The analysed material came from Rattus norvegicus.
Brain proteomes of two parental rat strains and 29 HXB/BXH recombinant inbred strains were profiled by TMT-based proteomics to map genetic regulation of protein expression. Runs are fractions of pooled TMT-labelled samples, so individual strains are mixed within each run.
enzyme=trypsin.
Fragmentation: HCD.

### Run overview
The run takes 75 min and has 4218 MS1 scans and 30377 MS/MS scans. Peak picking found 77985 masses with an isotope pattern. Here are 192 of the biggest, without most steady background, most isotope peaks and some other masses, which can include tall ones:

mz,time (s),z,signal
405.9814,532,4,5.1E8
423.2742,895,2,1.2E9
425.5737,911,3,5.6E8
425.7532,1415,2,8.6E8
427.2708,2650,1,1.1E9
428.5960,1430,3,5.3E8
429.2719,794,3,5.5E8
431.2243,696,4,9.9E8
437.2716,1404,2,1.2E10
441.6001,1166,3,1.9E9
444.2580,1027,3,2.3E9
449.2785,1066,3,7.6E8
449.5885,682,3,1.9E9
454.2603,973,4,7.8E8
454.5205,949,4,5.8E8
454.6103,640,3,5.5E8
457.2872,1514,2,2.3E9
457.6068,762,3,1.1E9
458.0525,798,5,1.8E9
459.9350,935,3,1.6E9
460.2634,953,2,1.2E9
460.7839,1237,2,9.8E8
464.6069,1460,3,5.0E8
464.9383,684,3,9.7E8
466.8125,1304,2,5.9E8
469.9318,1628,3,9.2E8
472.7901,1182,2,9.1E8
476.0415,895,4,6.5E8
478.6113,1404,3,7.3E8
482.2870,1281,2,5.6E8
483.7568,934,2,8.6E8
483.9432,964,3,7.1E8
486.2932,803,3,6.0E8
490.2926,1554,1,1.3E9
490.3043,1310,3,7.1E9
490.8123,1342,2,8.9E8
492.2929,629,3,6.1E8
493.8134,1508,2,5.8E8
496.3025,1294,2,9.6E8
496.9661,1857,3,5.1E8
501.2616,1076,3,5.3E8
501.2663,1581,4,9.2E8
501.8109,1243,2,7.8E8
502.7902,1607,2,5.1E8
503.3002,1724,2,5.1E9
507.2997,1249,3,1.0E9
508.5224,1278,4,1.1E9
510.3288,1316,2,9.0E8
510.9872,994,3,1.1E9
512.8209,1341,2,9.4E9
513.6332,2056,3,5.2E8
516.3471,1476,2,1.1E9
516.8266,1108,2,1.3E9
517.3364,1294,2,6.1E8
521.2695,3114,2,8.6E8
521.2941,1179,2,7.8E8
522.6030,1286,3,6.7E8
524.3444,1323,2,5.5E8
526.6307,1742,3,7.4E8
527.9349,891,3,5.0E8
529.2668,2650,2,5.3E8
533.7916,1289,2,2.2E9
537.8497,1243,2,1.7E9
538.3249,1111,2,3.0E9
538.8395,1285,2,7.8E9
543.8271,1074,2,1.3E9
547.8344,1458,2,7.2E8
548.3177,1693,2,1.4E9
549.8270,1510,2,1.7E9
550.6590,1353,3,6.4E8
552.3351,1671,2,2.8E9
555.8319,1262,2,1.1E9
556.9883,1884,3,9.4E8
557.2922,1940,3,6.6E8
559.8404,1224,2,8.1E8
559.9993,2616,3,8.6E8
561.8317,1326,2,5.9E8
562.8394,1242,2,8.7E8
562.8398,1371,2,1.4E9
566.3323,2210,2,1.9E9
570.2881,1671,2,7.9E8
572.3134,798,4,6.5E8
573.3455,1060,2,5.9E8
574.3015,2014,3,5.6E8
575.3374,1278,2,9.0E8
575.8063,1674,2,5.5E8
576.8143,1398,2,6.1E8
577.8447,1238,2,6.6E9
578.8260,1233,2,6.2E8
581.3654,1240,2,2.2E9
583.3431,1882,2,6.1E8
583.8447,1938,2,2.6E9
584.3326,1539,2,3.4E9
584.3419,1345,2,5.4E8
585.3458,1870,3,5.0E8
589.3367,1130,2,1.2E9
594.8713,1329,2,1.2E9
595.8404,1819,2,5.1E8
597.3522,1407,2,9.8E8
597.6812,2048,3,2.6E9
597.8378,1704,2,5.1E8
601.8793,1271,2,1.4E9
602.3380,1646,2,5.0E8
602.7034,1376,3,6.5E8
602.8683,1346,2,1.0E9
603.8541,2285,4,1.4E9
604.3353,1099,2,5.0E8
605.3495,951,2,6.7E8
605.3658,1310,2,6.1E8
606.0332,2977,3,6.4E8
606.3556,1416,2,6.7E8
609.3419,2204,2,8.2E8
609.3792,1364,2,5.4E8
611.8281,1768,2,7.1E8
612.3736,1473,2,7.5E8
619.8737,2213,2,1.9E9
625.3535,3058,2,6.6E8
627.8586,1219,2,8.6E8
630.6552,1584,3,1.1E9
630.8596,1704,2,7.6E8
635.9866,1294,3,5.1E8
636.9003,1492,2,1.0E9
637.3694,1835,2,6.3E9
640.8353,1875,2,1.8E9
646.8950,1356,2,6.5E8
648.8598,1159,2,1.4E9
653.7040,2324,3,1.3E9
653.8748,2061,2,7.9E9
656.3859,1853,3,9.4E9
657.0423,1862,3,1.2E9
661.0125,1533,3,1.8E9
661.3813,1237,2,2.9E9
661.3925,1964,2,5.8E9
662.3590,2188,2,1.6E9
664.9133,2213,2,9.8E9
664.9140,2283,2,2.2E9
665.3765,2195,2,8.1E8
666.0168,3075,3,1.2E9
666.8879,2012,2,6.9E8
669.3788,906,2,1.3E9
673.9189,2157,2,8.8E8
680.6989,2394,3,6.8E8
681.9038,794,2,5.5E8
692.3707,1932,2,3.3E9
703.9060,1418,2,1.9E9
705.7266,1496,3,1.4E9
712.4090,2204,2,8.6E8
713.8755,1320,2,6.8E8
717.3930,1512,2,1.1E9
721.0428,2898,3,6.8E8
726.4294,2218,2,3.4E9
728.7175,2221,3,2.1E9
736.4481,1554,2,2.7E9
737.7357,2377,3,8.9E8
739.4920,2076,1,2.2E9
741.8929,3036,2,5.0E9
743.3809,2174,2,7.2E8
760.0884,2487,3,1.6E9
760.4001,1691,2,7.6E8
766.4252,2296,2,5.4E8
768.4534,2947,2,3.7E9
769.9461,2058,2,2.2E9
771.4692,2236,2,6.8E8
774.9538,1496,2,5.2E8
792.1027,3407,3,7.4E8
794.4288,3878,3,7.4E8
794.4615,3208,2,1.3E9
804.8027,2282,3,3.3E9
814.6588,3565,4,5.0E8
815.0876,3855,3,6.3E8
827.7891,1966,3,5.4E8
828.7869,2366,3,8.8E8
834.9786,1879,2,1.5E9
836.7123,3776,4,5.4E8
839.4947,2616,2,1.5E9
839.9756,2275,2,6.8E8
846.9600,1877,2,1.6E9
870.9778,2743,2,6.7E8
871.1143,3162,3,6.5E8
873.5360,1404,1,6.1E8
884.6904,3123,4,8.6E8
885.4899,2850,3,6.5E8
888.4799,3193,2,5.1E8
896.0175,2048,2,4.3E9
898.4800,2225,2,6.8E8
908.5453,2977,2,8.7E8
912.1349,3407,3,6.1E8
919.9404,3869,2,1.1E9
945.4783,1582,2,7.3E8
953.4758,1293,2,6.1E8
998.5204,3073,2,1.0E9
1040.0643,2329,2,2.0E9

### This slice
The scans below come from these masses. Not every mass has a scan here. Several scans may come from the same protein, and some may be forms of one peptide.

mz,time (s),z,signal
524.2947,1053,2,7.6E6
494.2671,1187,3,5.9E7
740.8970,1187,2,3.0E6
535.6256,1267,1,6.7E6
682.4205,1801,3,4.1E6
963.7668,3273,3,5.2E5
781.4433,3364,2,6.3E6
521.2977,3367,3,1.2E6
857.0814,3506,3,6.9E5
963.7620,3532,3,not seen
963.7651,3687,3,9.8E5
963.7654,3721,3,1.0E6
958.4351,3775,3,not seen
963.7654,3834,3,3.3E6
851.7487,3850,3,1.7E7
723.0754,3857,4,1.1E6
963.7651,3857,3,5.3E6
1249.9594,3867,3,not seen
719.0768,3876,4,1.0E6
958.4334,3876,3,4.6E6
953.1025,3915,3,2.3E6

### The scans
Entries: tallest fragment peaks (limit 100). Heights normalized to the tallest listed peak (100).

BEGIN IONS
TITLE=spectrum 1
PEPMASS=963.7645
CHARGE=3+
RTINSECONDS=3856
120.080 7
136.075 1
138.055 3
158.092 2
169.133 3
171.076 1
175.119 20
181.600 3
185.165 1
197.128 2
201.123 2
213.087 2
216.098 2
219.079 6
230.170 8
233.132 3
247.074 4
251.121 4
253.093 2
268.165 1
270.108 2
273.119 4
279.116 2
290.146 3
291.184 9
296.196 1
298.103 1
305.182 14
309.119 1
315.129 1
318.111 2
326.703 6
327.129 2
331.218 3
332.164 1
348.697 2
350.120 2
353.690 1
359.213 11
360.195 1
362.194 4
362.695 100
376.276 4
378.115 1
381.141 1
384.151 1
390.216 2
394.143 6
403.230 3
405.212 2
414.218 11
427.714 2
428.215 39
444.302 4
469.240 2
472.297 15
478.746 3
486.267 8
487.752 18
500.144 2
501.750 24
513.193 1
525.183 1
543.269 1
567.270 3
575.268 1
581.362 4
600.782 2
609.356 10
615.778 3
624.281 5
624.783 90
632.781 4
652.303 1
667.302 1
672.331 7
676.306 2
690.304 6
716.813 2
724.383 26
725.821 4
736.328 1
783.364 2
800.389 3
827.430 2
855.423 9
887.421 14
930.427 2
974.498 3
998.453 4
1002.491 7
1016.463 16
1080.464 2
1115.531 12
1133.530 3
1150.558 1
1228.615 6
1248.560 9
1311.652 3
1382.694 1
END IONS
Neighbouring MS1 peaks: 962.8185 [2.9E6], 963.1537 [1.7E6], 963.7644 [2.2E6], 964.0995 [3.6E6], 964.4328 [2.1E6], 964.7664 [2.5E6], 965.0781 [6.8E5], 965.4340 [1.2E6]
Peptide: (tmt)-ELHDMFMDMAM(ox)LVESQGEM(ox)IDR 99%
Source protein: Syntaxin-1A (Stx1a, P32851)
Explained peaks: 362.695 [b4++], 624.783 [b8++], 428.215 [b5++], 724.383 [b4+], 501.750 [b6++], 175.119 [y1+], 1016.463 [y9-CH4SO+], 472.297 [b2+], 887.421 [y8-CH4SO+], 305.182 [b3++], 1115.531 [b7-H2O+], 359.213 [b1+], 609.356 [b3+], 855.423 [b5+], 1248.560 [b8+], 230.170 [whole tag], 486.267 [y4-CH4SO+], 672.331 [y6-CH4SO+], 1002.491 [b6+], 120.080 [imm(F)], 219.079 [internal-AM(ox)], 1228.615 [y11-CH4SO+], 394.143 [internal-DMF], 690.304 [b9++], 581.362 [a3+], 273.119 [y2-NH3+], 725.821 [b10++], 247.074 [internal-DM], 444.302 [a2+], 251.121 [internal-MF-CO], 567.270 [b7++], 615.778 [b8-H2O++], 1133.530 [b7+], 800.389 [y7-CH4SO+], 331.218 [a1+], 290.146 [y2+], 974.498 [a6+], 403.230 [y3+], 253.093 [internal-HD], 158.092 [y1-NH3+], 350.120 [internal-MAM(ox)], 827.430 [a5+], 716.813 [b10-H2O++], 216.098 [internal-SQ], 1080.464 [y9+], 279.116 [internal-MF], 318.111 [internal-DMA], 525.183 [internal-DMFM], 378.115 [internal-MDM], 315.129 [internal-QGE], 332.164 [internal-AM(ox)L], 353.690 [b4-H2O++], 360.195 [internal-M(ox)LV], 736.328 [y6+]

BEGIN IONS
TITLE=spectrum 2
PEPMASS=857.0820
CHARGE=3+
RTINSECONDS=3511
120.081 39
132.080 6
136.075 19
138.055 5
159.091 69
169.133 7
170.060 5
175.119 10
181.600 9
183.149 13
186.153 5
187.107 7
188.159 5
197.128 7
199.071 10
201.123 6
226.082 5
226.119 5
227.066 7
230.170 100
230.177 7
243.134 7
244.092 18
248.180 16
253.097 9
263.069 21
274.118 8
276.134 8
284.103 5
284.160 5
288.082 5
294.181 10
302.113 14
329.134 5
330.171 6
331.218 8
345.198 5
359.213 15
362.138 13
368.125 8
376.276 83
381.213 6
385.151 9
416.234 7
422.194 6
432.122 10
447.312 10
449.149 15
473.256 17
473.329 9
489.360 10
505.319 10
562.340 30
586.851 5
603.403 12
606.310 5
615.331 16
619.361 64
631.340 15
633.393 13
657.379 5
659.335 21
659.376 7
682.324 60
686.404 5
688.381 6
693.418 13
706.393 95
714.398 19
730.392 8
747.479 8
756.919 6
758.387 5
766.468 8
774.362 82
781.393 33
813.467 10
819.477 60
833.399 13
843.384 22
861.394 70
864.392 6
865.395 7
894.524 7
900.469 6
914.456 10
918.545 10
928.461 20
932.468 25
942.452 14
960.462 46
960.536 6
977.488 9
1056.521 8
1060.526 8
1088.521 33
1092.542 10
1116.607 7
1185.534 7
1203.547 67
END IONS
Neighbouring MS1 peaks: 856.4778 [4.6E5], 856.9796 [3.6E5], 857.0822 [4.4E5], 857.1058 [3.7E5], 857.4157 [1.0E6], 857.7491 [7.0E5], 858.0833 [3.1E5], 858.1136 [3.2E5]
Peptide: (tmt)-EGGWDSVQDWM(ox)DVLSGGEK(tmt) 99%
Source protein: ATP-binding cassette sub-family D member 3 (Abcd3, P16970)
Explained peaks: 230.170 [whole tag], 706.393 [y5+], 376.276 [y1+], 774.362 [b5+], 861.394 [b6+], 159.091 [imm(W)], 1203.547 [b9+], 619.361 [y4+], 819.477 [y6+], 960.462 [b7+], 1088.521 [b8+], 562.340 [y3+], 932.468 [a7+], 843.384 [b6-H2O+], 659.335 [b4+], 263.069 [internal-M(ox)D], 244.092 [internal-QD], 473.256 [b3+], 449.149 [internal-DWM(ox)], 631.340 [a4+], 359.213 [b1+], 302.113 [internal-WD], 942.452 [b7-H2O+], 362.138 [internal-M(ox)DV], 833.399 [a6+], 505.319 [y2+], 918.545 [y7+], 274.118 [internal-WD-CO], 1060.526 [a8+], 331.218 [a1+], 1185.534 [b9-H2O+], 187.107 [internal-SV], 1116.607 [y9-CH4SO+], 416.234 [b2+], 688.381 [y5-H2O+], 201.123 [internal-LS]

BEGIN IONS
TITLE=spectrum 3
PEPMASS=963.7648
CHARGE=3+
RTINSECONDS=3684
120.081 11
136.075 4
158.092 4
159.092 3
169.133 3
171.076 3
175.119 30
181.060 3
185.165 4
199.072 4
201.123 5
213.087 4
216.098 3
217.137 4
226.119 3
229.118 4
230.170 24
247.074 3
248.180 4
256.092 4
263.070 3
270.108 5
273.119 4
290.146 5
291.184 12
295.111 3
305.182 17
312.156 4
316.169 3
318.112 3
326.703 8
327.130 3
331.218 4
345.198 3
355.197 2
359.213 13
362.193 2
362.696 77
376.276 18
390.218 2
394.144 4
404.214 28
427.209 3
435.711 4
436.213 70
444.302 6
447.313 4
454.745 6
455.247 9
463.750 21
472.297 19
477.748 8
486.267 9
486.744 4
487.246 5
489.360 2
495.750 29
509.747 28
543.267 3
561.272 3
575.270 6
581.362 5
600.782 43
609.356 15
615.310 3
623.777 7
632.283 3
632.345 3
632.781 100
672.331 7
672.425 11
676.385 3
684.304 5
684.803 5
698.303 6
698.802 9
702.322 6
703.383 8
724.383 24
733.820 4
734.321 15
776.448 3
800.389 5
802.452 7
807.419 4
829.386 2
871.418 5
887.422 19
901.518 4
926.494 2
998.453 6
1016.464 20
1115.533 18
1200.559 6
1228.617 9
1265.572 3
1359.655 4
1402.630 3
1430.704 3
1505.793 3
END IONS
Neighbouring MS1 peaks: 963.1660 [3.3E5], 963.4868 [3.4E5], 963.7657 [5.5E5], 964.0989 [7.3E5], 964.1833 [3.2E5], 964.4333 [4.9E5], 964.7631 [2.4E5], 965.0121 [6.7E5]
Same precursor as scan 1, but 3 min earlier. A modification may sit on another residue here, which would move the fragments between the two sites. Shared peaks include scan 1's b1+, b2+, b3+, b3++, b4+, b4++, y1+ and y2+.
Peptide: (tmt)-ELHDM(ox)FMDMAM(ox)LVESQGEMIDR 90%; else (tmt)-ELHDM(ox)FMDMAMLVESQGEM(ox)IDR 5%
The doubt is over which residue is modified.
Source protein: Syntaxin-1A (Stx1a, P32851)
Explained peaks (best match): 632.781 [b8++], 362.696 [b4++], 436.213 [b5++], 175.119 [y1+], 509.747 [b6++], 230.170 [whole tag], 724.383 [b4+], 472.297 [b2+], 305.182 [b3++], 609.356 [b3+], 359.213 [b1+], 120.081 [imm(F)], 698.802 [b9++ isotope], 623.777 [b8-H2O++], 698.303 [b9++], 702.322 [y6-H2O+], 575.270 [b7++], 1200.559 [b8-CH4SO+], 444.302 [a2+], 290.146 [y2+], 581.362 [a3+], 201.123 [internal-VE-CO], 871.418 [b5+], 273.119 [y2-NH3+], 1359.655 [y12-CH4SO+], 331.218 [a1+], 158.092 [y1-NH3+], 733.820 [b10++], 229.118 [internal-VE], 394.144 [internal-FMD], 807.419 [b5-CH4SO+], 427.209 [b5-H2O++], 216.098 [internal-SQ], 263.070 [internal-DM(ox)], 318.112 [internal-DMA], 1430.704 [y13-CH4SO+], 247.074 [internal-MD], 1402.630 [b10-CH4SO+], 295.111 [internal-M(ox)F]

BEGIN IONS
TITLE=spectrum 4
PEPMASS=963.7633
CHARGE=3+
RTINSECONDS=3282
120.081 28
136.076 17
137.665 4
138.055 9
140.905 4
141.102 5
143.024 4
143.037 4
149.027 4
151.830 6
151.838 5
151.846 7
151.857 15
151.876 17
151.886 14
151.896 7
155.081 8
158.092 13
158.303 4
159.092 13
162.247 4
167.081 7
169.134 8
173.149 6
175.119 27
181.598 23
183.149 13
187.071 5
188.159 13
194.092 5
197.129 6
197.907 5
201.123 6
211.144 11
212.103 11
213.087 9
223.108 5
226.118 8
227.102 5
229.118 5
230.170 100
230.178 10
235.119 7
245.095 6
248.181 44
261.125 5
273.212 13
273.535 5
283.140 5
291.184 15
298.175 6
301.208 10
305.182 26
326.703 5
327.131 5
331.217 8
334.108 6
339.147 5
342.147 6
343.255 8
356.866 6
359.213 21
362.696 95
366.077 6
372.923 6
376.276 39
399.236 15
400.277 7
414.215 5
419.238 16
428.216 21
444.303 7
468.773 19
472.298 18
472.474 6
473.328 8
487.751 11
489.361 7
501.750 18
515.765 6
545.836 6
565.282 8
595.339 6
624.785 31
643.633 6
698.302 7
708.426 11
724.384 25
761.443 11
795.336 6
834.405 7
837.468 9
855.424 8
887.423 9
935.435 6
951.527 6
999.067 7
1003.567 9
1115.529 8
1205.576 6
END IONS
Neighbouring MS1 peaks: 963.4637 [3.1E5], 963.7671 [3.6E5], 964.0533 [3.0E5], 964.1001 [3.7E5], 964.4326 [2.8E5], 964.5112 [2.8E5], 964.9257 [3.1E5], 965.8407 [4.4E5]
The same precursor as scan 1, but 10 min earlier. A modification may sit on another residue here, which would move the fragments between the two sites. Recurring here: that scan's b3++, b4+, b4++, b5+, b5++, b6++, b8++ and y1+.
Peptide: (tmt)-ELHDMFMDM(ox)AM(ox)LVESQGEMIDR 75%; else (tmt)-ELHDMFMDM(ox)AMLVESQGEM(ox)IDR 10%
The doubt is over which residue is modified.
Source protein: Syntaxin-1A (Stx1a, P32851)
Explained peaks (best match): 230.170 [whole tag], 362.696 [b4++], 624.785 [b8++], 120.081 [imm(F)], 175.119 [y1+], 305.182 [b3++], 724.384 [b4+], 359.213 [b1+], 428.216 [b5++], 501.750 [b6++], 472.298 [b2+], 158.092 [y1-NH3+], 331.217 [a1+], 855.424 [b5+], 1115.529 [b7-H2O+], 698.302 [b9++], 444.303 [a2+], 334.108 [internal-DM(ox)A]

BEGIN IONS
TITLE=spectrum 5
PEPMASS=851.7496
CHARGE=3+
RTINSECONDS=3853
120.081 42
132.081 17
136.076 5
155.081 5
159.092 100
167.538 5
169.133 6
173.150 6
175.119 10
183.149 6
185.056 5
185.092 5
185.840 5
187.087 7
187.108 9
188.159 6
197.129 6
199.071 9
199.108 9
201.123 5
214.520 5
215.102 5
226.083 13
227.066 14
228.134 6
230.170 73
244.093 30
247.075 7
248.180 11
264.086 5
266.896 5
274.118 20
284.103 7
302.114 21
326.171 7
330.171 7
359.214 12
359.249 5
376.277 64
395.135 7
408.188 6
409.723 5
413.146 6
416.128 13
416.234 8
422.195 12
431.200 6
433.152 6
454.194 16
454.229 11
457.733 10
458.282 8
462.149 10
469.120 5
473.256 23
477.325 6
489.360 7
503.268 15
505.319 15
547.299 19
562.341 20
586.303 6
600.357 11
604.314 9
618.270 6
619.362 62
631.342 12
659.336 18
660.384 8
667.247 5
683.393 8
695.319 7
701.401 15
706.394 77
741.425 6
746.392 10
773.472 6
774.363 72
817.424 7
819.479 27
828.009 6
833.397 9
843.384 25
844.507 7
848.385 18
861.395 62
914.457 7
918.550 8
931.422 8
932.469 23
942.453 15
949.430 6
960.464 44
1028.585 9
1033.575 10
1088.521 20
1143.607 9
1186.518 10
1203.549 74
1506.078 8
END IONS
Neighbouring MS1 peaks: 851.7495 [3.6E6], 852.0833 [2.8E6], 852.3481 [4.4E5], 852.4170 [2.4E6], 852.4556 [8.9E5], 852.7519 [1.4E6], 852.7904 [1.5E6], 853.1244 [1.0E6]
Relative to scan 2, this peptide measures about 16.00 Da lighter. Recurring here: that scan's b9+, y1+, y2+, y3+, y4+, y5+, y6+ and y7+.
Peptide: (tmt)-EGGWDSVQDWMDVLSGGEK(tmt) 99%
Source protein: ATP-binding cassette sub-family D member 3 (Abcd3, P16970)
Explained peaks: 159.092 [imm(W)], 706.394 [y5+], 1203.549 [b9+], 230.170 [whole tag], 774.363 [b5+], 376.277 [y1+], 619.362 [y4+], 861.395 [b6+], 960.464 [b7+], 244.093 [internal-QD], 819.479 [y6+], 843.384 [b6-H2O+], 473.256 [b3+], 932.469 [a7+], 302.114 [internal-WD], 274.118 [internal-WD-CO], 1088.521 [b8+], 562.341 [y3+], 659.336 [b4+], 505.319 [y2+], 942.453 [b7-H2O+], 631.342 [a4+], 359.214 [b1+], 1033.575 [y8+], 1186.518 [b9-NH3+], 833.397 [a6+], 187.108 [internal-SV], 416.234 [b2+], 918.550 [y7+], 247.075 [internal-MD], 228.134 [internal-VQ], 433.152 [internal-DWM], 359.249 [y1-NH3+], 215.102 [internal-DV], 201.123 [internal-LS]

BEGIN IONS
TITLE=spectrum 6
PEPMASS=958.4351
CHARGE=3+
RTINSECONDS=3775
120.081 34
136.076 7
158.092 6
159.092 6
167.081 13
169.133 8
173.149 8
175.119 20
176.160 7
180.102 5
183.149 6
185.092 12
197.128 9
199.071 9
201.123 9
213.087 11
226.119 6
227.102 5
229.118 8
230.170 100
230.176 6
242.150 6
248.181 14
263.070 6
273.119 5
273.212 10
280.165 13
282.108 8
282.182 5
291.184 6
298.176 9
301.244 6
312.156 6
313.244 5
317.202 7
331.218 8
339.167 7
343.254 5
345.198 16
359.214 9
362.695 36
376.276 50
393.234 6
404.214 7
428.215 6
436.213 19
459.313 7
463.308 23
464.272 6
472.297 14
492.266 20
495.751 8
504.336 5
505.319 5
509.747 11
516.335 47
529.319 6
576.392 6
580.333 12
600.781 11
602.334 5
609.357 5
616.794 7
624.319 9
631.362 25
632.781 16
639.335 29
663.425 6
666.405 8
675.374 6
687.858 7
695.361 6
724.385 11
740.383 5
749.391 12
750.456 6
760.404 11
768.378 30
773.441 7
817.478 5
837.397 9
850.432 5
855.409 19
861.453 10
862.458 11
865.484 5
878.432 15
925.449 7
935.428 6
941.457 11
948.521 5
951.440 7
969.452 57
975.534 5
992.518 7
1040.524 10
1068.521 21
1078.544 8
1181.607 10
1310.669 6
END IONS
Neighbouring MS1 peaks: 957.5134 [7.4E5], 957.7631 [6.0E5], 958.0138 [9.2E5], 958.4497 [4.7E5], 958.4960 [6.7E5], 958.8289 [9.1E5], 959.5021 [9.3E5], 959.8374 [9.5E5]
Compared with scan 1, the neutral mass is about 15.99 Da lighter. The peaks in common include that scan's b1+, b2+, b3+, b4+, b4++ and y1+.
Peptide: (tmt)-ELHDM(ox)FMDMAMLVESQGEMIDR 60%; else (tmt)-ELHDMFM(ox)DMAMLVESQGEMIDR 25%
The doubt is over which residue is modified.
Source protein: Syntaxin-1A (Stx1a, P32851)
Explained peaks (best match): 230.170 [whole tag], 362.695 [b4++], 120.081 [imm(F)], 175.119 [y1+], 436.213 [b5++], 632.781 [b8++], 472.297 [b2+], 509.747 [b6++], 724.385 [b4+], 359.214 [b1+], 331.218 [a1+], 935.428 [y8+], 158.092 [y1-NH3+], 609.357 [b3+], 273.119 [y2-NH3+]

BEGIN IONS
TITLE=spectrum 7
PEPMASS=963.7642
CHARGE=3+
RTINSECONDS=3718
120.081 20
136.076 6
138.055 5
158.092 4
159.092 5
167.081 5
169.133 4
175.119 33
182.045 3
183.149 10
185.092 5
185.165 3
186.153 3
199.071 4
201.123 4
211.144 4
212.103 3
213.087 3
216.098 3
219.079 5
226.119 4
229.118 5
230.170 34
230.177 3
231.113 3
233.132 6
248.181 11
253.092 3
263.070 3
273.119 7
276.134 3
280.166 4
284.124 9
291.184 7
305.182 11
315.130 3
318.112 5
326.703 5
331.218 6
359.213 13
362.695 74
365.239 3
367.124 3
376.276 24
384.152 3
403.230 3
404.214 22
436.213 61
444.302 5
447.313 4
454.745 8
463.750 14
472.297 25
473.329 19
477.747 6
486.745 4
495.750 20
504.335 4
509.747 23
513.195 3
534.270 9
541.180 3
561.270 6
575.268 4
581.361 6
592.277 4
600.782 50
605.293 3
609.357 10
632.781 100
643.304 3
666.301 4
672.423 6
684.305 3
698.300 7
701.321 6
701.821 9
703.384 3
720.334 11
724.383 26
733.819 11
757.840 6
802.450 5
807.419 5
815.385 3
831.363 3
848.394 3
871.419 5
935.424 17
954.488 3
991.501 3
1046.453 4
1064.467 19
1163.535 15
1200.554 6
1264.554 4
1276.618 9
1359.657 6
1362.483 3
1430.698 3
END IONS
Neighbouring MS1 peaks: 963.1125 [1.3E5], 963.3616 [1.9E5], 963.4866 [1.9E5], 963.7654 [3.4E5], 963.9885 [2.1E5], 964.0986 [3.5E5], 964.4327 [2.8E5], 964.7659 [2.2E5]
Same precursor as scan 1, but 2 min earlier. A modification may sit on another residue here, which would move the fragments between the two sites. Recurring here: that scan's b1+, b2+, b3+, b3++, b4+, b4++, y1+ and y3+.
Peptide: (tmt)-ELHDM(ox)FMDMAM(ox)LVESQGEMIDR 99%
Source protein: Syntaxin-1A (Stx1a, P32851)
Explained peaks: 632.781 [b8++], 362.695 [b4++], 436.213 [b5++], 230.170 [whole tag], 175.119 [y1+], 724.383 [b4+], 472.297 [b2+], 509.747 [b6++], 120.081 [imm(F)], 1064.467 [y9+], 935.424 [y8+], 1163.535 [y10+], 359.213 [b1+], 733.819 [b10++], 305.182 [b3++], 720.334 [y6+], 609.357 [b3+], 534.270 [y4+], 1276.618 [y11+], 273.119 [y2-NH3+], 698.300 [b9++], 331.218 [a1+], 1200.554 [b8-CH4SO+], 1359.657 [y12-CH4SO+], 581.361 [a3+], 219.079 [internal-AM(ox)], 444.302 [a2+], 807.419 [b5-CH4SO+], 229.118 [internal-VE], 318.112 [internal-DMA], 871.419 [b5+], 575.268 [b7++], 201.123 [internal-VE-CO], 1264.554 [b8+], 1046.453 [y9-H2O+], 158.092 [y1-NH3+], 954.488 [b6-CH4SO+], 216.098 [internal-SQ], 263.070 [internal-DM(ox)], 848.394 [y7+], 315.130 [internal-QGE], 541.180 [internal-DM(ox)FM], 1430.698 [y13-CH4SO+], 403.230 [y3+], 253.092 [internal-HD], 831.363 [y7-NH3+]

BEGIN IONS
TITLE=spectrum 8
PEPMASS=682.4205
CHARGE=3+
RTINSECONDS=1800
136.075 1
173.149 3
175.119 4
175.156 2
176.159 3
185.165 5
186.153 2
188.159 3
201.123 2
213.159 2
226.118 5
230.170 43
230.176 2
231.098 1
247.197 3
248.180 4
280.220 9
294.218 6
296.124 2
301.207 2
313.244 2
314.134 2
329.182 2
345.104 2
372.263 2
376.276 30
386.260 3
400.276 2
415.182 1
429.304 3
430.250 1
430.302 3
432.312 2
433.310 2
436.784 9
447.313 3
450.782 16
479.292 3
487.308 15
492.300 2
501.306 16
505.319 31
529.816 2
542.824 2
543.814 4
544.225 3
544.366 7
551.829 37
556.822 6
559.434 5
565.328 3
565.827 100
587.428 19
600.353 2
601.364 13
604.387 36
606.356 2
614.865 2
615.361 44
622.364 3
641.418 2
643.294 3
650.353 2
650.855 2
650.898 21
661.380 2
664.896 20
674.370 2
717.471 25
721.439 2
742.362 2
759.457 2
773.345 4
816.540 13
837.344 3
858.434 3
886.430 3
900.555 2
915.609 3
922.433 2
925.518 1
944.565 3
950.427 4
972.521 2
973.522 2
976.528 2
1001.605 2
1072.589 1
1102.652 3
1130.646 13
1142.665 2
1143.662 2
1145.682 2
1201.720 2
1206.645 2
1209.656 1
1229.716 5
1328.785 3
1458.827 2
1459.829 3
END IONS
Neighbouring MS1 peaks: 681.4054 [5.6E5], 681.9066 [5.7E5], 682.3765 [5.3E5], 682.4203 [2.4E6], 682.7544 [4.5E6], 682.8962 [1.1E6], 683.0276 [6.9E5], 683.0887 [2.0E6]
Peptide: (tmt)-K(tmt)PSETEVVIVEK(tmt) 99%
Source protein: Calmegin (Clgn, D3ZFS2)
Explained peaks: 565.827 [b6++], 615.361 [b7++], 230.170 [whole tag], 604.387 [y3+], 505.319 [y2+], 376.276 [y1+], 717.471 [y4+], 664.896 [b8++], 587.428 [b1+], 450.782 [b4++], 501.306 [b5++], 487.308 [y2-H2O+], 816.540 [y5+], 1130.646 [b6+], 294.218 [b1++], 556.822 [b6-H2O++], 1229.716 [b7+], 185.165 [internal-VI-CO], 559.434 [a1+], 544.225 [internal-PSETE], 915.609 [y6+], 1102.652 [a6+], 1459.829 [y11+ isotope], 386.260 [b3++], 1328.785 [b8+], 643.294 [internal-PSETEV], 900.555 [b4+], 606.356 [b7-H2O++], 721.439 [b9++], 492.300 [b5-H2O++], 1201.720 [a7+], 213.159 [internal-VI], 1458.827 [y11+], 1001.605 [b5+], 296.124 [internal-PSE-H2O], 314.134 [internal-PSE], 231.098 [internal-ET], 415.182 [internal-PSET]

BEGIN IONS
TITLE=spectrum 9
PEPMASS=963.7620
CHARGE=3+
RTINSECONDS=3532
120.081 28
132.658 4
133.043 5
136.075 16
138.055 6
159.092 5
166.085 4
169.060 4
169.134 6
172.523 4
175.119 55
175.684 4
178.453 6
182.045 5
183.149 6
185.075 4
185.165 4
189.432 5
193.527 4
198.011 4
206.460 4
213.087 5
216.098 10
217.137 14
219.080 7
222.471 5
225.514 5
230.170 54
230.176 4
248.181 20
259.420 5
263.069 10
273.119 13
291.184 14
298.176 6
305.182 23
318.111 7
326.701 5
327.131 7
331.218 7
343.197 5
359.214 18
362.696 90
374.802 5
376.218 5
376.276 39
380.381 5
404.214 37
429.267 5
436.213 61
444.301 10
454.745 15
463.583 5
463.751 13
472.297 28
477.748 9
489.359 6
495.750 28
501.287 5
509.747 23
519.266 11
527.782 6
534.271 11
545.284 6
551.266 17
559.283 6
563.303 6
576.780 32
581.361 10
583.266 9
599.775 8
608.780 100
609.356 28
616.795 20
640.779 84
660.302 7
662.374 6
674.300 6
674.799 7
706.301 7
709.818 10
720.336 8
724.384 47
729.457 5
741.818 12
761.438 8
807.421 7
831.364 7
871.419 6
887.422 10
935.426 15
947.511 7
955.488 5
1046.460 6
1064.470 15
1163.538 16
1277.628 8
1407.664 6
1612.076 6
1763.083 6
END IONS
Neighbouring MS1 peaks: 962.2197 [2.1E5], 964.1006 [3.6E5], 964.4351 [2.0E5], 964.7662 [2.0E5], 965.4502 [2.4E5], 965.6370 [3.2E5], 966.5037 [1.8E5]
Same precursor as scan 7, but 3 min earlier. A modification may sit on another residue here, which would move the fragments between the two sites. The peaks in common include that scan's b5++, b6++, y1+, y4+, y6+, y8+, y9+ and y10+.
Peptide: (tmt)-ELHDM(ox)FM(ox)DMAMLVESQGEMIDR 99%
Source protein: Syntaxin-1A (Stx1a, P32851)
Explained peaks: 362.696 [b4++], 640.779 [b8++], 436.213 [b5++], 175.119 [y1+], 230.170 [whole tag], 724.384 [b4+], 609.356 [b3+], 472.297 [b2+], 120.081 [imm(F)], 305.182 [b3++], 509.747 [b6++], 359.214 [b1+], 1163.538 [y10+], 1064.470 [y9+], 935.426 [y8+], 273.119 [y2-NH3+], 741.818 [b10++], 534.271 [y4+], 263.069 [internal-DM(ox)], 216.098 [internal-SQ], 581.361 [a3+], 444.301 [a2+], 583.266 [b7++], 720.336 [y6+], 807.421 [b5-CH4SO+], 706.301 [b9++], 831.364 [y7-NH3+], 318.111 [internal-DMA], 331.218 [a1+], 1046.460 [y9-H2O+], 871.419 [b5+], 1407.664 [y12+]

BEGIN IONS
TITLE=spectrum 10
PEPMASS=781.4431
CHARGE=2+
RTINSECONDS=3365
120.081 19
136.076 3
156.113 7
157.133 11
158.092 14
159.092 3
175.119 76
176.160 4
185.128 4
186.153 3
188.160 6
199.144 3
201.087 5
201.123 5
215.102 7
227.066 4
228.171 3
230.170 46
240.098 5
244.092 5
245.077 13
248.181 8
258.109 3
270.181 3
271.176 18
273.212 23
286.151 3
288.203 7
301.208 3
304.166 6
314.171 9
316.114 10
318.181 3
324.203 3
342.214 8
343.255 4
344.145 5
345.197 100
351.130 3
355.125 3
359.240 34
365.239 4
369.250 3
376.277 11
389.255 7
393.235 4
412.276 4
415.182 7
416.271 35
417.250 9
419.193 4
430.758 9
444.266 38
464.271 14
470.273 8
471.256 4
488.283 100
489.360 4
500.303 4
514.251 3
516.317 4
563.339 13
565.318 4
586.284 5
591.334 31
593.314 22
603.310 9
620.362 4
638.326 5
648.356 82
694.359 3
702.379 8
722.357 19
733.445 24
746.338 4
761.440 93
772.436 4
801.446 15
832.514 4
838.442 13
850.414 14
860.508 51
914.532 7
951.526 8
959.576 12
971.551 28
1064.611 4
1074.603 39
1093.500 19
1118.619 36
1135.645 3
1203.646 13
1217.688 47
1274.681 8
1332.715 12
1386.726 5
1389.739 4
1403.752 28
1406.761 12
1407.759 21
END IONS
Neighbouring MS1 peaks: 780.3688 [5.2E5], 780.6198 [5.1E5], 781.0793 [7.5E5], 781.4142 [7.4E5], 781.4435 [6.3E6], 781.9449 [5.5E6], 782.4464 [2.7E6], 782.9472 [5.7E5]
Peptide: (tmt)-DVFGIVVDEAIR 99%
Source protein: Cysteine sulfinic acid decarboxylase (Csad, Q64611)
Explained peaks: 345.197 [b1+], 488.283 [y4+], 761.440 [b5+], 648.356 [b4+], 175.119 [y1+], 860.508 [b6+], 1217.688 [y11+], 230.170 [whole tag], 1074.603 [b8+], 444.266 [b2+], 1118.619 [y10+], 416.271 [a2+], 359.240 [y3+], 591.334 [b3+], 971.551 [y9+], 733.445 [a5+], 120.081 [imm(F)], 271.176 [y2-NH3+], 801.446 [y7+], 158.092 [y1-NH3+], 1203.646 [b9+], 245.077 [internal-DE], 563.339 [a3+], 959.576 [b7+], 157.133 [internal-AI-CO], 316.114 [internal-DEA], 314.171 [internal-VVD], 417.250 [internal-VFGI], 603.310 [y5+], 702.379 [y6+], 470.273 [y4-H2O+], 1274.681 [b10+], 342.214 [y3-NH3+], 914.532 [y8+], 415.182 [internal-VDEA], 215.102 [internal-VD], 288.203 [y2+], 304.166 [internal-VFG], 344.145 [internal-VDE], 201.087 [internal-EA], 586.284 [y5-NH3+], 185.128 [internal-AI], 772.436 [precursor-H2O++], 620.362 [a4+], 832.514 [a6+], 227.066 [internal-DE-H2O], 471.256 [y4-NH3+], 318.181 [internal-FGI], 199.144 [internal-VV], 270.181 [internal-GIV], 369.250 [internal-GIVV]
Another precursor seems to contribute: (tmt)-YAEEQQDLALLSISTFQR (3+, m/z 781.08): 464.271 [b2+], 593.314 [b3+], 638.326 [y5+], 722.357 [b4+], 838.442 [y7+], 850.414 [b5+], 951.526 [y8+], 1064.611 [y9+], 1093.500 [b7+], 1135.645 [y10+]

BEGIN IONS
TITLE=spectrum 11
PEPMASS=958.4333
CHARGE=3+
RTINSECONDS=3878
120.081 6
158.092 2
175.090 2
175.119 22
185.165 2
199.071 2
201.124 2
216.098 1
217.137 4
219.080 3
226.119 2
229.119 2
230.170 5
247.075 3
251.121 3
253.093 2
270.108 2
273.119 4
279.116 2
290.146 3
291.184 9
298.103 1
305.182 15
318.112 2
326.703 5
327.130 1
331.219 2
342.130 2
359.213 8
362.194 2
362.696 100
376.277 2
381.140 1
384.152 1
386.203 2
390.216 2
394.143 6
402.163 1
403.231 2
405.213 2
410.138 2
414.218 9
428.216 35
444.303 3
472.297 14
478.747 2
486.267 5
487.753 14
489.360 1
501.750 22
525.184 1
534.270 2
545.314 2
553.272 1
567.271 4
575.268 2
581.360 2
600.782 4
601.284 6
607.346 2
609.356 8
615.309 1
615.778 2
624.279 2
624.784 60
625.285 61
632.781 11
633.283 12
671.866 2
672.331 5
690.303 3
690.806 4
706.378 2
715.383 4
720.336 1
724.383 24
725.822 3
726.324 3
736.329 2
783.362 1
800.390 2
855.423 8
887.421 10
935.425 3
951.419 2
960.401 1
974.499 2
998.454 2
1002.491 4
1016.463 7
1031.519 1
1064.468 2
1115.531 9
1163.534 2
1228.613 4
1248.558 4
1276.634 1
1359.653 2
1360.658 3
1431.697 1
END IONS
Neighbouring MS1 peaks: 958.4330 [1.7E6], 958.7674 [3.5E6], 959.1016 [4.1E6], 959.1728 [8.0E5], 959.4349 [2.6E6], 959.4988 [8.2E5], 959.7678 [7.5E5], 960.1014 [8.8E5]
Against scan 9, this peptide measures about 15.99 Da lighter. Shared peaks include scan 9's b4+, b4++, y1+, y4+, y6+, y8+, y9+ and y10+. Shifted by that mass, divided by the ion's charge: that scan's b5+ to 855.423, b5++ to 428.216, b6++ to 501.750.
Peptide: (tmt)-ELHDMFMDMAM(ox)LVESQGEMIDR 98%
Source protein: Syntaxin-1A (Stx1a, P32851)
Explained peaks: 362.696 [b4++], 625.285 [b8++ isotope], 624.784 [b8++], 428.216 [b5++], 724.383 [b4+], 175.119 [y1+], 501.750 [b6++], 305.182 [b3++], 472.297 [b2+], 1115.531 [b7-H2O+], 359.213 [b1+], 855.423 [b5+], 609.356 [b3+], 394.143 [internal-DMF], 120.081 [imm(F)], 230.170 [whole tag], 1002.491 [b6+], 273.119 [y2-NH3+], 1248.558 [b8+], 567.271 [b7++], 690.806 [b9++ isotope], 726.324 [b10++ isotope], 290.146 [y2+], 690.303 [b9++], 725.822 [b10++], 444.303 [a2+], 219.080 [internal-AM(ox)], 935.425 [y8+], 247.075 [internal-DM], 251.121 [internal-MF-CO], 1360.658 [y12-CH4SO+ isotope], 403.231 [y3+], 581.360 [a3+], 974.499 [a6+], 615.778 [b8-H2O++], 331.219 [a1+], 229.119 [internal-VE], 279.116 [internal-MF], 201.124 [internal-VE-CO], 706.378 [b4-H2O+], 253.093 [internal-HD], 1064.468 [y9+], 158.092 [y1-NH3+], 1359.653 [y12-CH4SO+], 1163.534 [y10+], 318.112 [internal-DMA], 534.270 [y4+], 386.203 [y3-NH3+], 720.336 [y6+], 525.184 [internal-DMFM], 216.098 [internal-SQ], 402.163 [internal-ESQG]

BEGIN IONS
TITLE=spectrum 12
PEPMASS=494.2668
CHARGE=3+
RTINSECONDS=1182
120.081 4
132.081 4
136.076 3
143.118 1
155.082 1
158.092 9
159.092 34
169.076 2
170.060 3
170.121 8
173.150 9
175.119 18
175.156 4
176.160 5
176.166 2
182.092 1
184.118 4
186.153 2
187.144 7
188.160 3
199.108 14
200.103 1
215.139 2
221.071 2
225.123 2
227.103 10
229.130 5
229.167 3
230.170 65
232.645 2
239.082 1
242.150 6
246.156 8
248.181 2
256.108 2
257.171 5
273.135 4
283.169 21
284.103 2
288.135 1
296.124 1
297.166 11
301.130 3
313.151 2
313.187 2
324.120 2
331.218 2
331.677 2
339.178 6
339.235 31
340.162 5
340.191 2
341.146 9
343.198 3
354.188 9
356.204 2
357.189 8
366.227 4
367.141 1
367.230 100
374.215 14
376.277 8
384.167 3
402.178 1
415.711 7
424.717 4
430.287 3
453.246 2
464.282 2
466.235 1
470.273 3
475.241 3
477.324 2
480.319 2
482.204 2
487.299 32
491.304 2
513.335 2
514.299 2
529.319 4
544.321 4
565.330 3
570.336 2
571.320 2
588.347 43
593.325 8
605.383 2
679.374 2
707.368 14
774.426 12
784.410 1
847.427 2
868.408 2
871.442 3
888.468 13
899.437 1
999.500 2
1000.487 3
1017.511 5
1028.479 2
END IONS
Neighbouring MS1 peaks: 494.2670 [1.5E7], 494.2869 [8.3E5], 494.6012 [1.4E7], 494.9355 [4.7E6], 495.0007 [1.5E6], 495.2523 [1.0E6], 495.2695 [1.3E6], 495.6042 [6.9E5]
Peptide: (tmt)-HPENWTLQAR 99%
Source protein: Uncharacterized protein C6orf136 homolog (Q6MG12)
Explained peaks: 367.230 [b1+], 230.170 [whole tag], 588.347 [y5+], 159.092 [imm(W)], 487.299 [y4+], 339.235 [a1+], 175.119 [y1+], 374.215 [y3+], 707.368 [b4+], 199.108 [internal-PE-CO], 888.468 [y7+], 774.426 [y6+], 297.166 [b3++], 227.103 [internal-PE], 341.146 [internal-PEN], 354.188 [b4++], 158.092 [y1-NH3+], 246.156 [y2+], 593.325 [b3+], 357.189 [y3-NH3+], 187.144 [internal-TL-CO], 242.150 [internal-LQ], 229.130 [y2-NH3+], 1017.511 [y8+], 184.118 [b1++], 273.135 [internal-NW-CO], 565.330 [a3+], 1000.487 [y8-NH3+], 470.273 [y4-NH3+], 301.130 [internal-NW], 871.442 [y7-NH3+], 343.198 [internal-TLQ], 384.167 [internal-NWT-H2O], 679.374 [a4+], 999.500 [y8-H2O+], 570.336 [y5-H2O+], 215.139 [internal-TL], 464.282 [b2+], 313.187 [internal-LQA], 571.320 [y5-NH3+], 356.204 [y3-H2O+], 232.645 [b2++], 200.103 [internal-QA], 288.135 [internal-WT], 402.178 [internal-NWT]

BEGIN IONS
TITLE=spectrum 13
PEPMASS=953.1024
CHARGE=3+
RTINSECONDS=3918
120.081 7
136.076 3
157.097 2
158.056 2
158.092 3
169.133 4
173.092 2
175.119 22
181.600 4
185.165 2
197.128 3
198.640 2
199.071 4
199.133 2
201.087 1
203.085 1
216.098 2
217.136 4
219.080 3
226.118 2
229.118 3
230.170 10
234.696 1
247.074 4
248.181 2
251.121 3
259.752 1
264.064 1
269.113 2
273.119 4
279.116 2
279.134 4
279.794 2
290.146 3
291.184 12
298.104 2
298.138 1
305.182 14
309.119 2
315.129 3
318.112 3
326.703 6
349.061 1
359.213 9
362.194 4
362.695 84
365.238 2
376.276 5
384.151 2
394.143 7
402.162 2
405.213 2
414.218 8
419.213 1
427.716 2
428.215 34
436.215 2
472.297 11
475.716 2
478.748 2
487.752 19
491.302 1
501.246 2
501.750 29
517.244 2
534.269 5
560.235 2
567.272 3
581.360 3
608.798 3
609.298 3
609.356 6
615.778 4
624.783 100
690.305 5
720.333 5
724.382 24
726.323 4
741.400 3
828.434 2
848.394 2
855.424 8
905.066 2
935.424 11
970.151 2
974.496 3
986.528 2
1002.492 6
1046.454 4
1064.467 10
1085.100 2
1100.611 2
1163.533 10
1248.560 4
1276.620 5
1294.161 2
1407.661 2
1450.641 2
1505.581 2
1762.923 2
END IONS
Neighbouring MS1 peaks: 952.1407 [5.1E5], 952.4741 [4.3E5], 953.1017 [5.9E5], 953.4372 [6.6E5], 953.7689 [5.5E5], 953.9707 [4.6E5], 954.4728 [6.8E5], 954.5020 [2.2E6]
Compared with scan 11, the neutral mass is about 15.99 Da lighter. Recurring here: that scan's b9++, y1+, y2+, y4+, y6+, y8+, y9+ and y10+.
Peptide: (tmt)-ELHDMFMDMAMLVESQGEMIDR 99%
Source protein: Syntaxin-1A (Stx1a, P32851)
Explained peaks: 624.783 [b8++], 362.695 [b4++], 428.215 [b5++], 501.750 [b6++], 724.382 [b4+], 175.119 [y1+], 305.182 [b3++], 935.424 [y8+], 472.297 [b2+], 1163.533 [y10+], 230.170 [whole tag], 1064.467 [y9+], 359.213 [b1+], 855.424 [b5+], 120.081 [imm(F)], 394.143 [internal-DMF], 1002.492 [b6+], 609.356 [b3+], 534.269 [y4+], 720.333 [y6+], 1276.620 [y11+], 690.305 [b9++], 273.119 [y2-NH3+], 1046.454 [y9-H2O+], 1248.560 [b8+], 615.778 [b8-H2O++], 247.074 [internal-DM], 290.146 [y2+], 251.121 [internal-MF-CO], 318.112 [internal-DMA], 219.080 [internal-DM-CO], 229.118 [internal-VE], 974.496 [a6+], 315.129 [internal-QGE], 581.360 [a3+], 567.272 [b7++], 158.092 [y1-NH3+], 848.394 [y7+], 279.116 [internal-MF], 402.162 [internal-ESQG], 517.244 [y4-NH3+], 1407.661 [y12+], 1450.641 [b10+], 216.098 [internal-SQ], 419.213 [b5-H2O++], 203.085 [internal-MA]

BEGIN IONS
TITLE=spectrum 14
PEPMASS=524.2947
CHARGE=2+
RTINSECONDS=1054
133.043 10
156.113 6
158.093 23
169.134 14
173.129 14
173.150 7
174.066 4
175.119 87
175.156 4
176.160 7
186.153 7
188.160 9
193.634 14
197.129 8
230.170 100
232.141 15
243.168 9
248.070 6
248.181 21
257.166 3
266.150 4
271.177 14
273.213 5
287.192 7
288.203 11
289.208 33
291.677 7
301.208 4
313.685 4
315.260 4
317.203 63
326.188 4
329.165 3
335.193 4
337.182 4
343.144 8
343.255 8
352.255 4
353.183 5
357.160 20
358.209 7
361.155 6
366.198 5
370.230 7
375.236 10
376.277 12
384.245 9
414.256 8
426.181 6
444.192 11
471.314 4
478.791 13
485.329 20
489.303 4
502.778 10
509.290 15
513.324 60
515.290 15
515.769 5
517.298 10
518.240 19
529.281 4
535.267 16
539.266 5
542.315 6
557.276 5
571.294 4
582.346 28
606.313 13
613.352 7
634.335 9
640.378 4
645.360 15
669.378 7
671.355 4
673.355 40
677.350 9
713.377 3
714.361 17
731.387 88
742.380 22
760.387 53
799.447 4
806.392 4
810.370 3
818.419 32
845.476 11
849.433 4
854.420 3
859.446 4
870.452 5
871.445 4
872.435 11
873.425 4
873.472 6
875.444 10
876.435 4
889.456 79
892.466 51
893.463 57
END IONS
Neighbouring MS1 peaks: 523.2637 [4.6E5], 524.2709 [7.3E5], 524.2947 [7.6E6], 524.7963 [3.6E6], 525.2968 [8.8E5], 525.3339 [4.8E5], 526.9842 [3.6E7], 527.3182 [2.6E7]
Peptide: (tmt)-SPVC(cam)SLR 99%
Source protein: Exosome complex component RRP46 (Exosc5, B2RZ47)
Explained peaks: 230.170 [whole tag], 731.387 [y6+], 175.119 [y1+], 317.203 [b1+], 513.324 [b3+], 760.387 [b5+], 673.355 [b4+], 289.208 [a1+], 158.093 [y1-NH3+], 742.380 [b5-H2O+], 485.329 [a3+], 357.160 [internal-PVC(cam)], 518.240 [y4-NH3+], 714.361 [y6-NH3+], 535.267 [y4+], 645.360 [a4+], 515.290 [precursor-H2O++], 271.177 [y2-NH3+], 169.134 [internal-PV-CO], 444.192 [internal-PVC(cam)S], 288.203 [y2+], 845.476 [a6+], 375.236 [y3+], 133.043 [imm(C(cam))], 634.335 [y5+], 343.144 [internal-C(cam)SL-H2O], 197.129 [internal-PV], 414.256 [b2+], 358.209 [y3-NH3+], 873.472 [b6+], 248.070 [internal-C(cam)S], 361.155 [internal-C(cam)SL], 366.198 [y6++], 557.276 [internal-PVC(cam)SL], 713.377 [y6-H2O+]

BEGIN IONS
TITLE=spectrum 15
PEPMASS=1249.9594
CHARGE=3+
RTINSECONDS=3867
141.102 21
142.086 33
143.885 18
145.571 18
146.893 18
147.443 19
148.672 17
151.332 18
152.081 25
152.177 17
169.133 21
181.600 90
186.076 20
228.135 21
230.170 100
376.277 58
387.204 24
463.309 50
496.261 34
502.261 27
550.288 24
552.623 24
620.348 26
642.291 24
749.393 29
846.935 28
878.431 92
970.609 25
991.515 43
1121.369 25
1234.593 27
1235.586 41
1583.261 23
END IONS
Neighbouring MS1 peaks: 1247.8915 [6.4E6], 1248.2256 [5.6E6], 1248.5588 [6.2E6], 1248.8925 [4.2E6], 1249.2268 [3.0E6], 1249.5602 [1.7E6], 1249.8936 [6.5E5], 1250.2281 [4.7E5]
Peptide: (tmt)-TTTSEELEDMLESGNPAIFASGIIM(ox)DSSISK(tmt) 45%; else (tmt)-TTTSEELEDM(ox)LESGNPAIFASGIIMDSSISK(tmt) 15%
The doubt is over which residue is modified.
Source protein: Syntaxin-1A (Stx1a, P32851), if the peptide is right
Explained peaks (best match): 230.170 [whole tag], 878.431 [b6+], 376.277 [y1+], 463.309 [y2+], 991.515 [b7+], 1235.586 [b9+], 749.393 [b5+], 620.348 [b4+]

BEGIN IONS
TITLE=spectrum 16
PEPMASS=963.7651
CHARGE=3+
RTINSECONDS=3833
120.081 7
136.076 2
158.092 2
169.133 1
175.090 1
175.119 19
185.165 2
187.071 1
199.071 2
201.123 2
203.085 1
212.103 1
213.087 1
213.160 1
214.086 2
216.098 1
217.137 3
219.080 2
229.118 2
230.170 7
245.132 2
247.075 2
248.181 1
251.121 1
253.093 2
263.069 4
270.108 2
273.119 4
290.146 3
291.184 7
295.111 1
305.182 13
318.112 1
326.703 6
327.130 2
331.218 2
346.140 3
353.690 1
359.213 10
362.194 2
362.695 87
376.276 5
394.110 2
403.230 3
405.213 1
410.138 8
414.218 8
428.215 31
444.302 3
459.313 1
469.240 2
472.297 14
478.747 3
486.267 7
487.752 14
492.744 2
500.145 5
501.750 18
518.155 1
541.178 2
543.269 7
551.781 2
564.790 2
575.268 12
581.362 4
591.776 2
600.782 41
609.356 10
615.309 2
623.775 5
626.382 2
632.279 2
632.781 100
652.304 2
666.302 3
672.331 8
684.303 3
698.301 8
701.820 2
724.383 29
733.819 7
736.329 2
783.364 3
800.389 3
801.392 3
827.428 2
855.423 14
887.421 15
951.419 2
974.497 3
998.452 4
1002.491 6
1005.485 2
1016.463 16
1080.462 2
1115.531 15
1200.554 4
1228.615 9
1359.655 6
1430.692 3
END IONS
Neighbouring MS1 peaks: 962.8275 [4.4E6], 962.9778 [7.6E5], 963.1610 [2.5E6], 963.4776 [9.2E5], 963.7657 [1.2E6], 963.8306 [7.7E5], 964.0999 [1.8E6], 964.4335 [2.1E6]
Same precursor as scan 3, but 2 min later. A modification may sit on another residue here, which would move the fragments between the two sites. Shared peaks include that scan's b4+, b4++, b7++, b8++, b9++, b10++, y1+ and y2+.
Peptide: (tmt)-ELHDMFM(ox)DMAMLVESQGEM(ox)IDR 98%
Source protein: Syntaxin-1A (Stx1a, P32851)
Explained peaks: 632.781 [b8++], 362.695 [b4++], 428.215 [b5++], 724.383 [b4+], 175.119 [y1+], 501.750 [b6++], 1016.463 [y9-CH4SO+], 1115.531 [y10-CH4SO+], 887.421 [y8-CH4SO+], 472.297 [b2+], 855.423 [b5+], 305.182 [b3++], 575.268 [b7++], 359.213 [b1+], 609.356 [b3+], 1228.615 [y11-CH4SO+], 698.301 [b9++], 672.331 [y6-CH4SO+], 410.138 [internal-FM(ox)D], 230.170 [whole tag], 733.819 [b10++], 486.267 [y4-CH4SO+], 120.081 [imm(F)], 1359.655 [y12-CH4SO+], 1002.491 [b6+], 623.775 [b8-H2O++], 263.069 [internal-M(ox)D], 581.362 [a3+], 1200.554 [b8-CH4SO+], 273.119 [y2-NH3+], 1430.692 [y13-CH4SO+], 974.497 [a6+], 403.230 [y3+], 217.137 [internal-ML-CO], 800.389 [y7-CH4SO+], 290.146 [y2+], 444.302 [a2+], 394.110 [internal-M(ox)DM], 1080.462 [y9+], 219.080 [internal-DM-CO], 331.218 [a1+], 185.165 [internal-LV-CO], 951.419 [y8+], 229.118 [internal-VE], 245.132 [internal-ML], 492.744 [b6-H2O++], 541.178 [internal-DMFM(ox)], 201.123 [internal-VE-CO], 736.329 [y6+], 158.092 [y1-NH3+], 253.093 [internal-HD], 827.428 [a5+], 247.075 [internal-DM], 615.309 [y5-CH4SO+], 216.098 [internal-SQ], 213.160 [internal-LV], 353.690 [b4-H2O++], 318.112 [internal-DMA], 187.071 [internal-GE], 175.090 [internal-MA-CO], 203.085 [internal-MA], 295.111 [internal-FM(ox)]

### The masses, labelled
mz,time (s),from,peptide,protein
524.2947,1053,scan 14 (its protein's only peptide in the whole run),(tmt)-SPVC(cam)SLR,Exosc5 (rests on one peptide)
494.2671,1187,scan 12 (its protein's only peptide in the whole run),(tmt)-HPENWTLQAR,Uncharacterized protein C6orf136 homolog (Q6MG12) (rests on one peptide)
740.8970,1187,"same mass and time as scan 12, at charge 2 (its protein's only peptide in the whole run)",(tmt)-HPENWTLQAR,Uncharacterized protein C6orf136 homolog (Q6MG12) (rests on one peptide)
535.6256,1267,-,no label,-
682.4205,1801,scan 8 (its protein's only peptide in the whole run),(tmt)-K(tmt)PSETEVVIVEK(tmt),Clgn (rests on one peptide)
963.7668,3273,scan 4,(tmt)-ELHDMFMDM(ox)AM(ox)LVESQGEMIDR (site uncertain),Stx1a
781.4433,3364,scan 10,(tmt)-DVFGIVVDEAIR,Csad
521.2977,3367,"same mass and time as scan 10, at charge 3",(tmt)-DVFGIVVDEAIR,Csad
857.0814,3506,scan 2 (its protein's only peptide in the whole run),(tmt)-EGGWDSVQDWM(ox)DVLSGGEK(tmt),Abcd3 (rests on one peptide)
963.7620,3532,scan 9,(tmt)-ELHDM(ox)FM(ox)DMAMLVESQGEMIDR,Stx1a
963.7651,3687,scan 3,(tmt)-ELHDM(ox)FMDMAM(ox)LVESQGEMIDR (site uncertain),Stx1a
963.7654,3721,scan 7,(tmt)-ELHDM(ox)FMDMAM(ox)LVESQGEMIDR,Stx1a
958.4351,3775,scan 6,(tmt)-ELHDM(ox)FMDMAMLVESQGEMIDR (site uncertain),Stx1a
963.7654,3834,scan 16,(tmt)-ELHDMFM(ox)DMAMLVESQGEM(ox)IDR,Stx1a
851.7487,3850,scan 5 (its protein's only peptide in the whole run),(tmt)-EGGWDSVQDWMDVLSGGEK(tmt),Abcd3 (rests on one peptide)
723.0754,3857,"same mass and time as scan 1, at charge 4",(tmt)-ELHDMFMDMAM(ox)LVESQGEM(ox)IDR,Stx1a
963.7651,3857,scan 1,(tmt)-ELHDMFMDMAM(ox)LVESQGEM(ox)IDR,Stx1a
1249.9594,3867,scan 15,(tmt)-TTTSEELEDMLESGNPAIFASGIIM(ox)DSSISK(tmt) (only a guess),"Stx1a, if the peptide is right"
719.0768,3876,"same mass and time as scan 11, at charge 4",(tmt)-ELHDMFMDMAM(ox)LVESQGEMIDR,Stx1a
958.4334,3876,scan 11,(tmt)-ELHDMFMDMAM(ox)LVESQGEMIDR,Stx1a
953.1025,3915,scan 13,(tmt)-ELHDMFMDMAMLVESQGEMIDR,Stx1a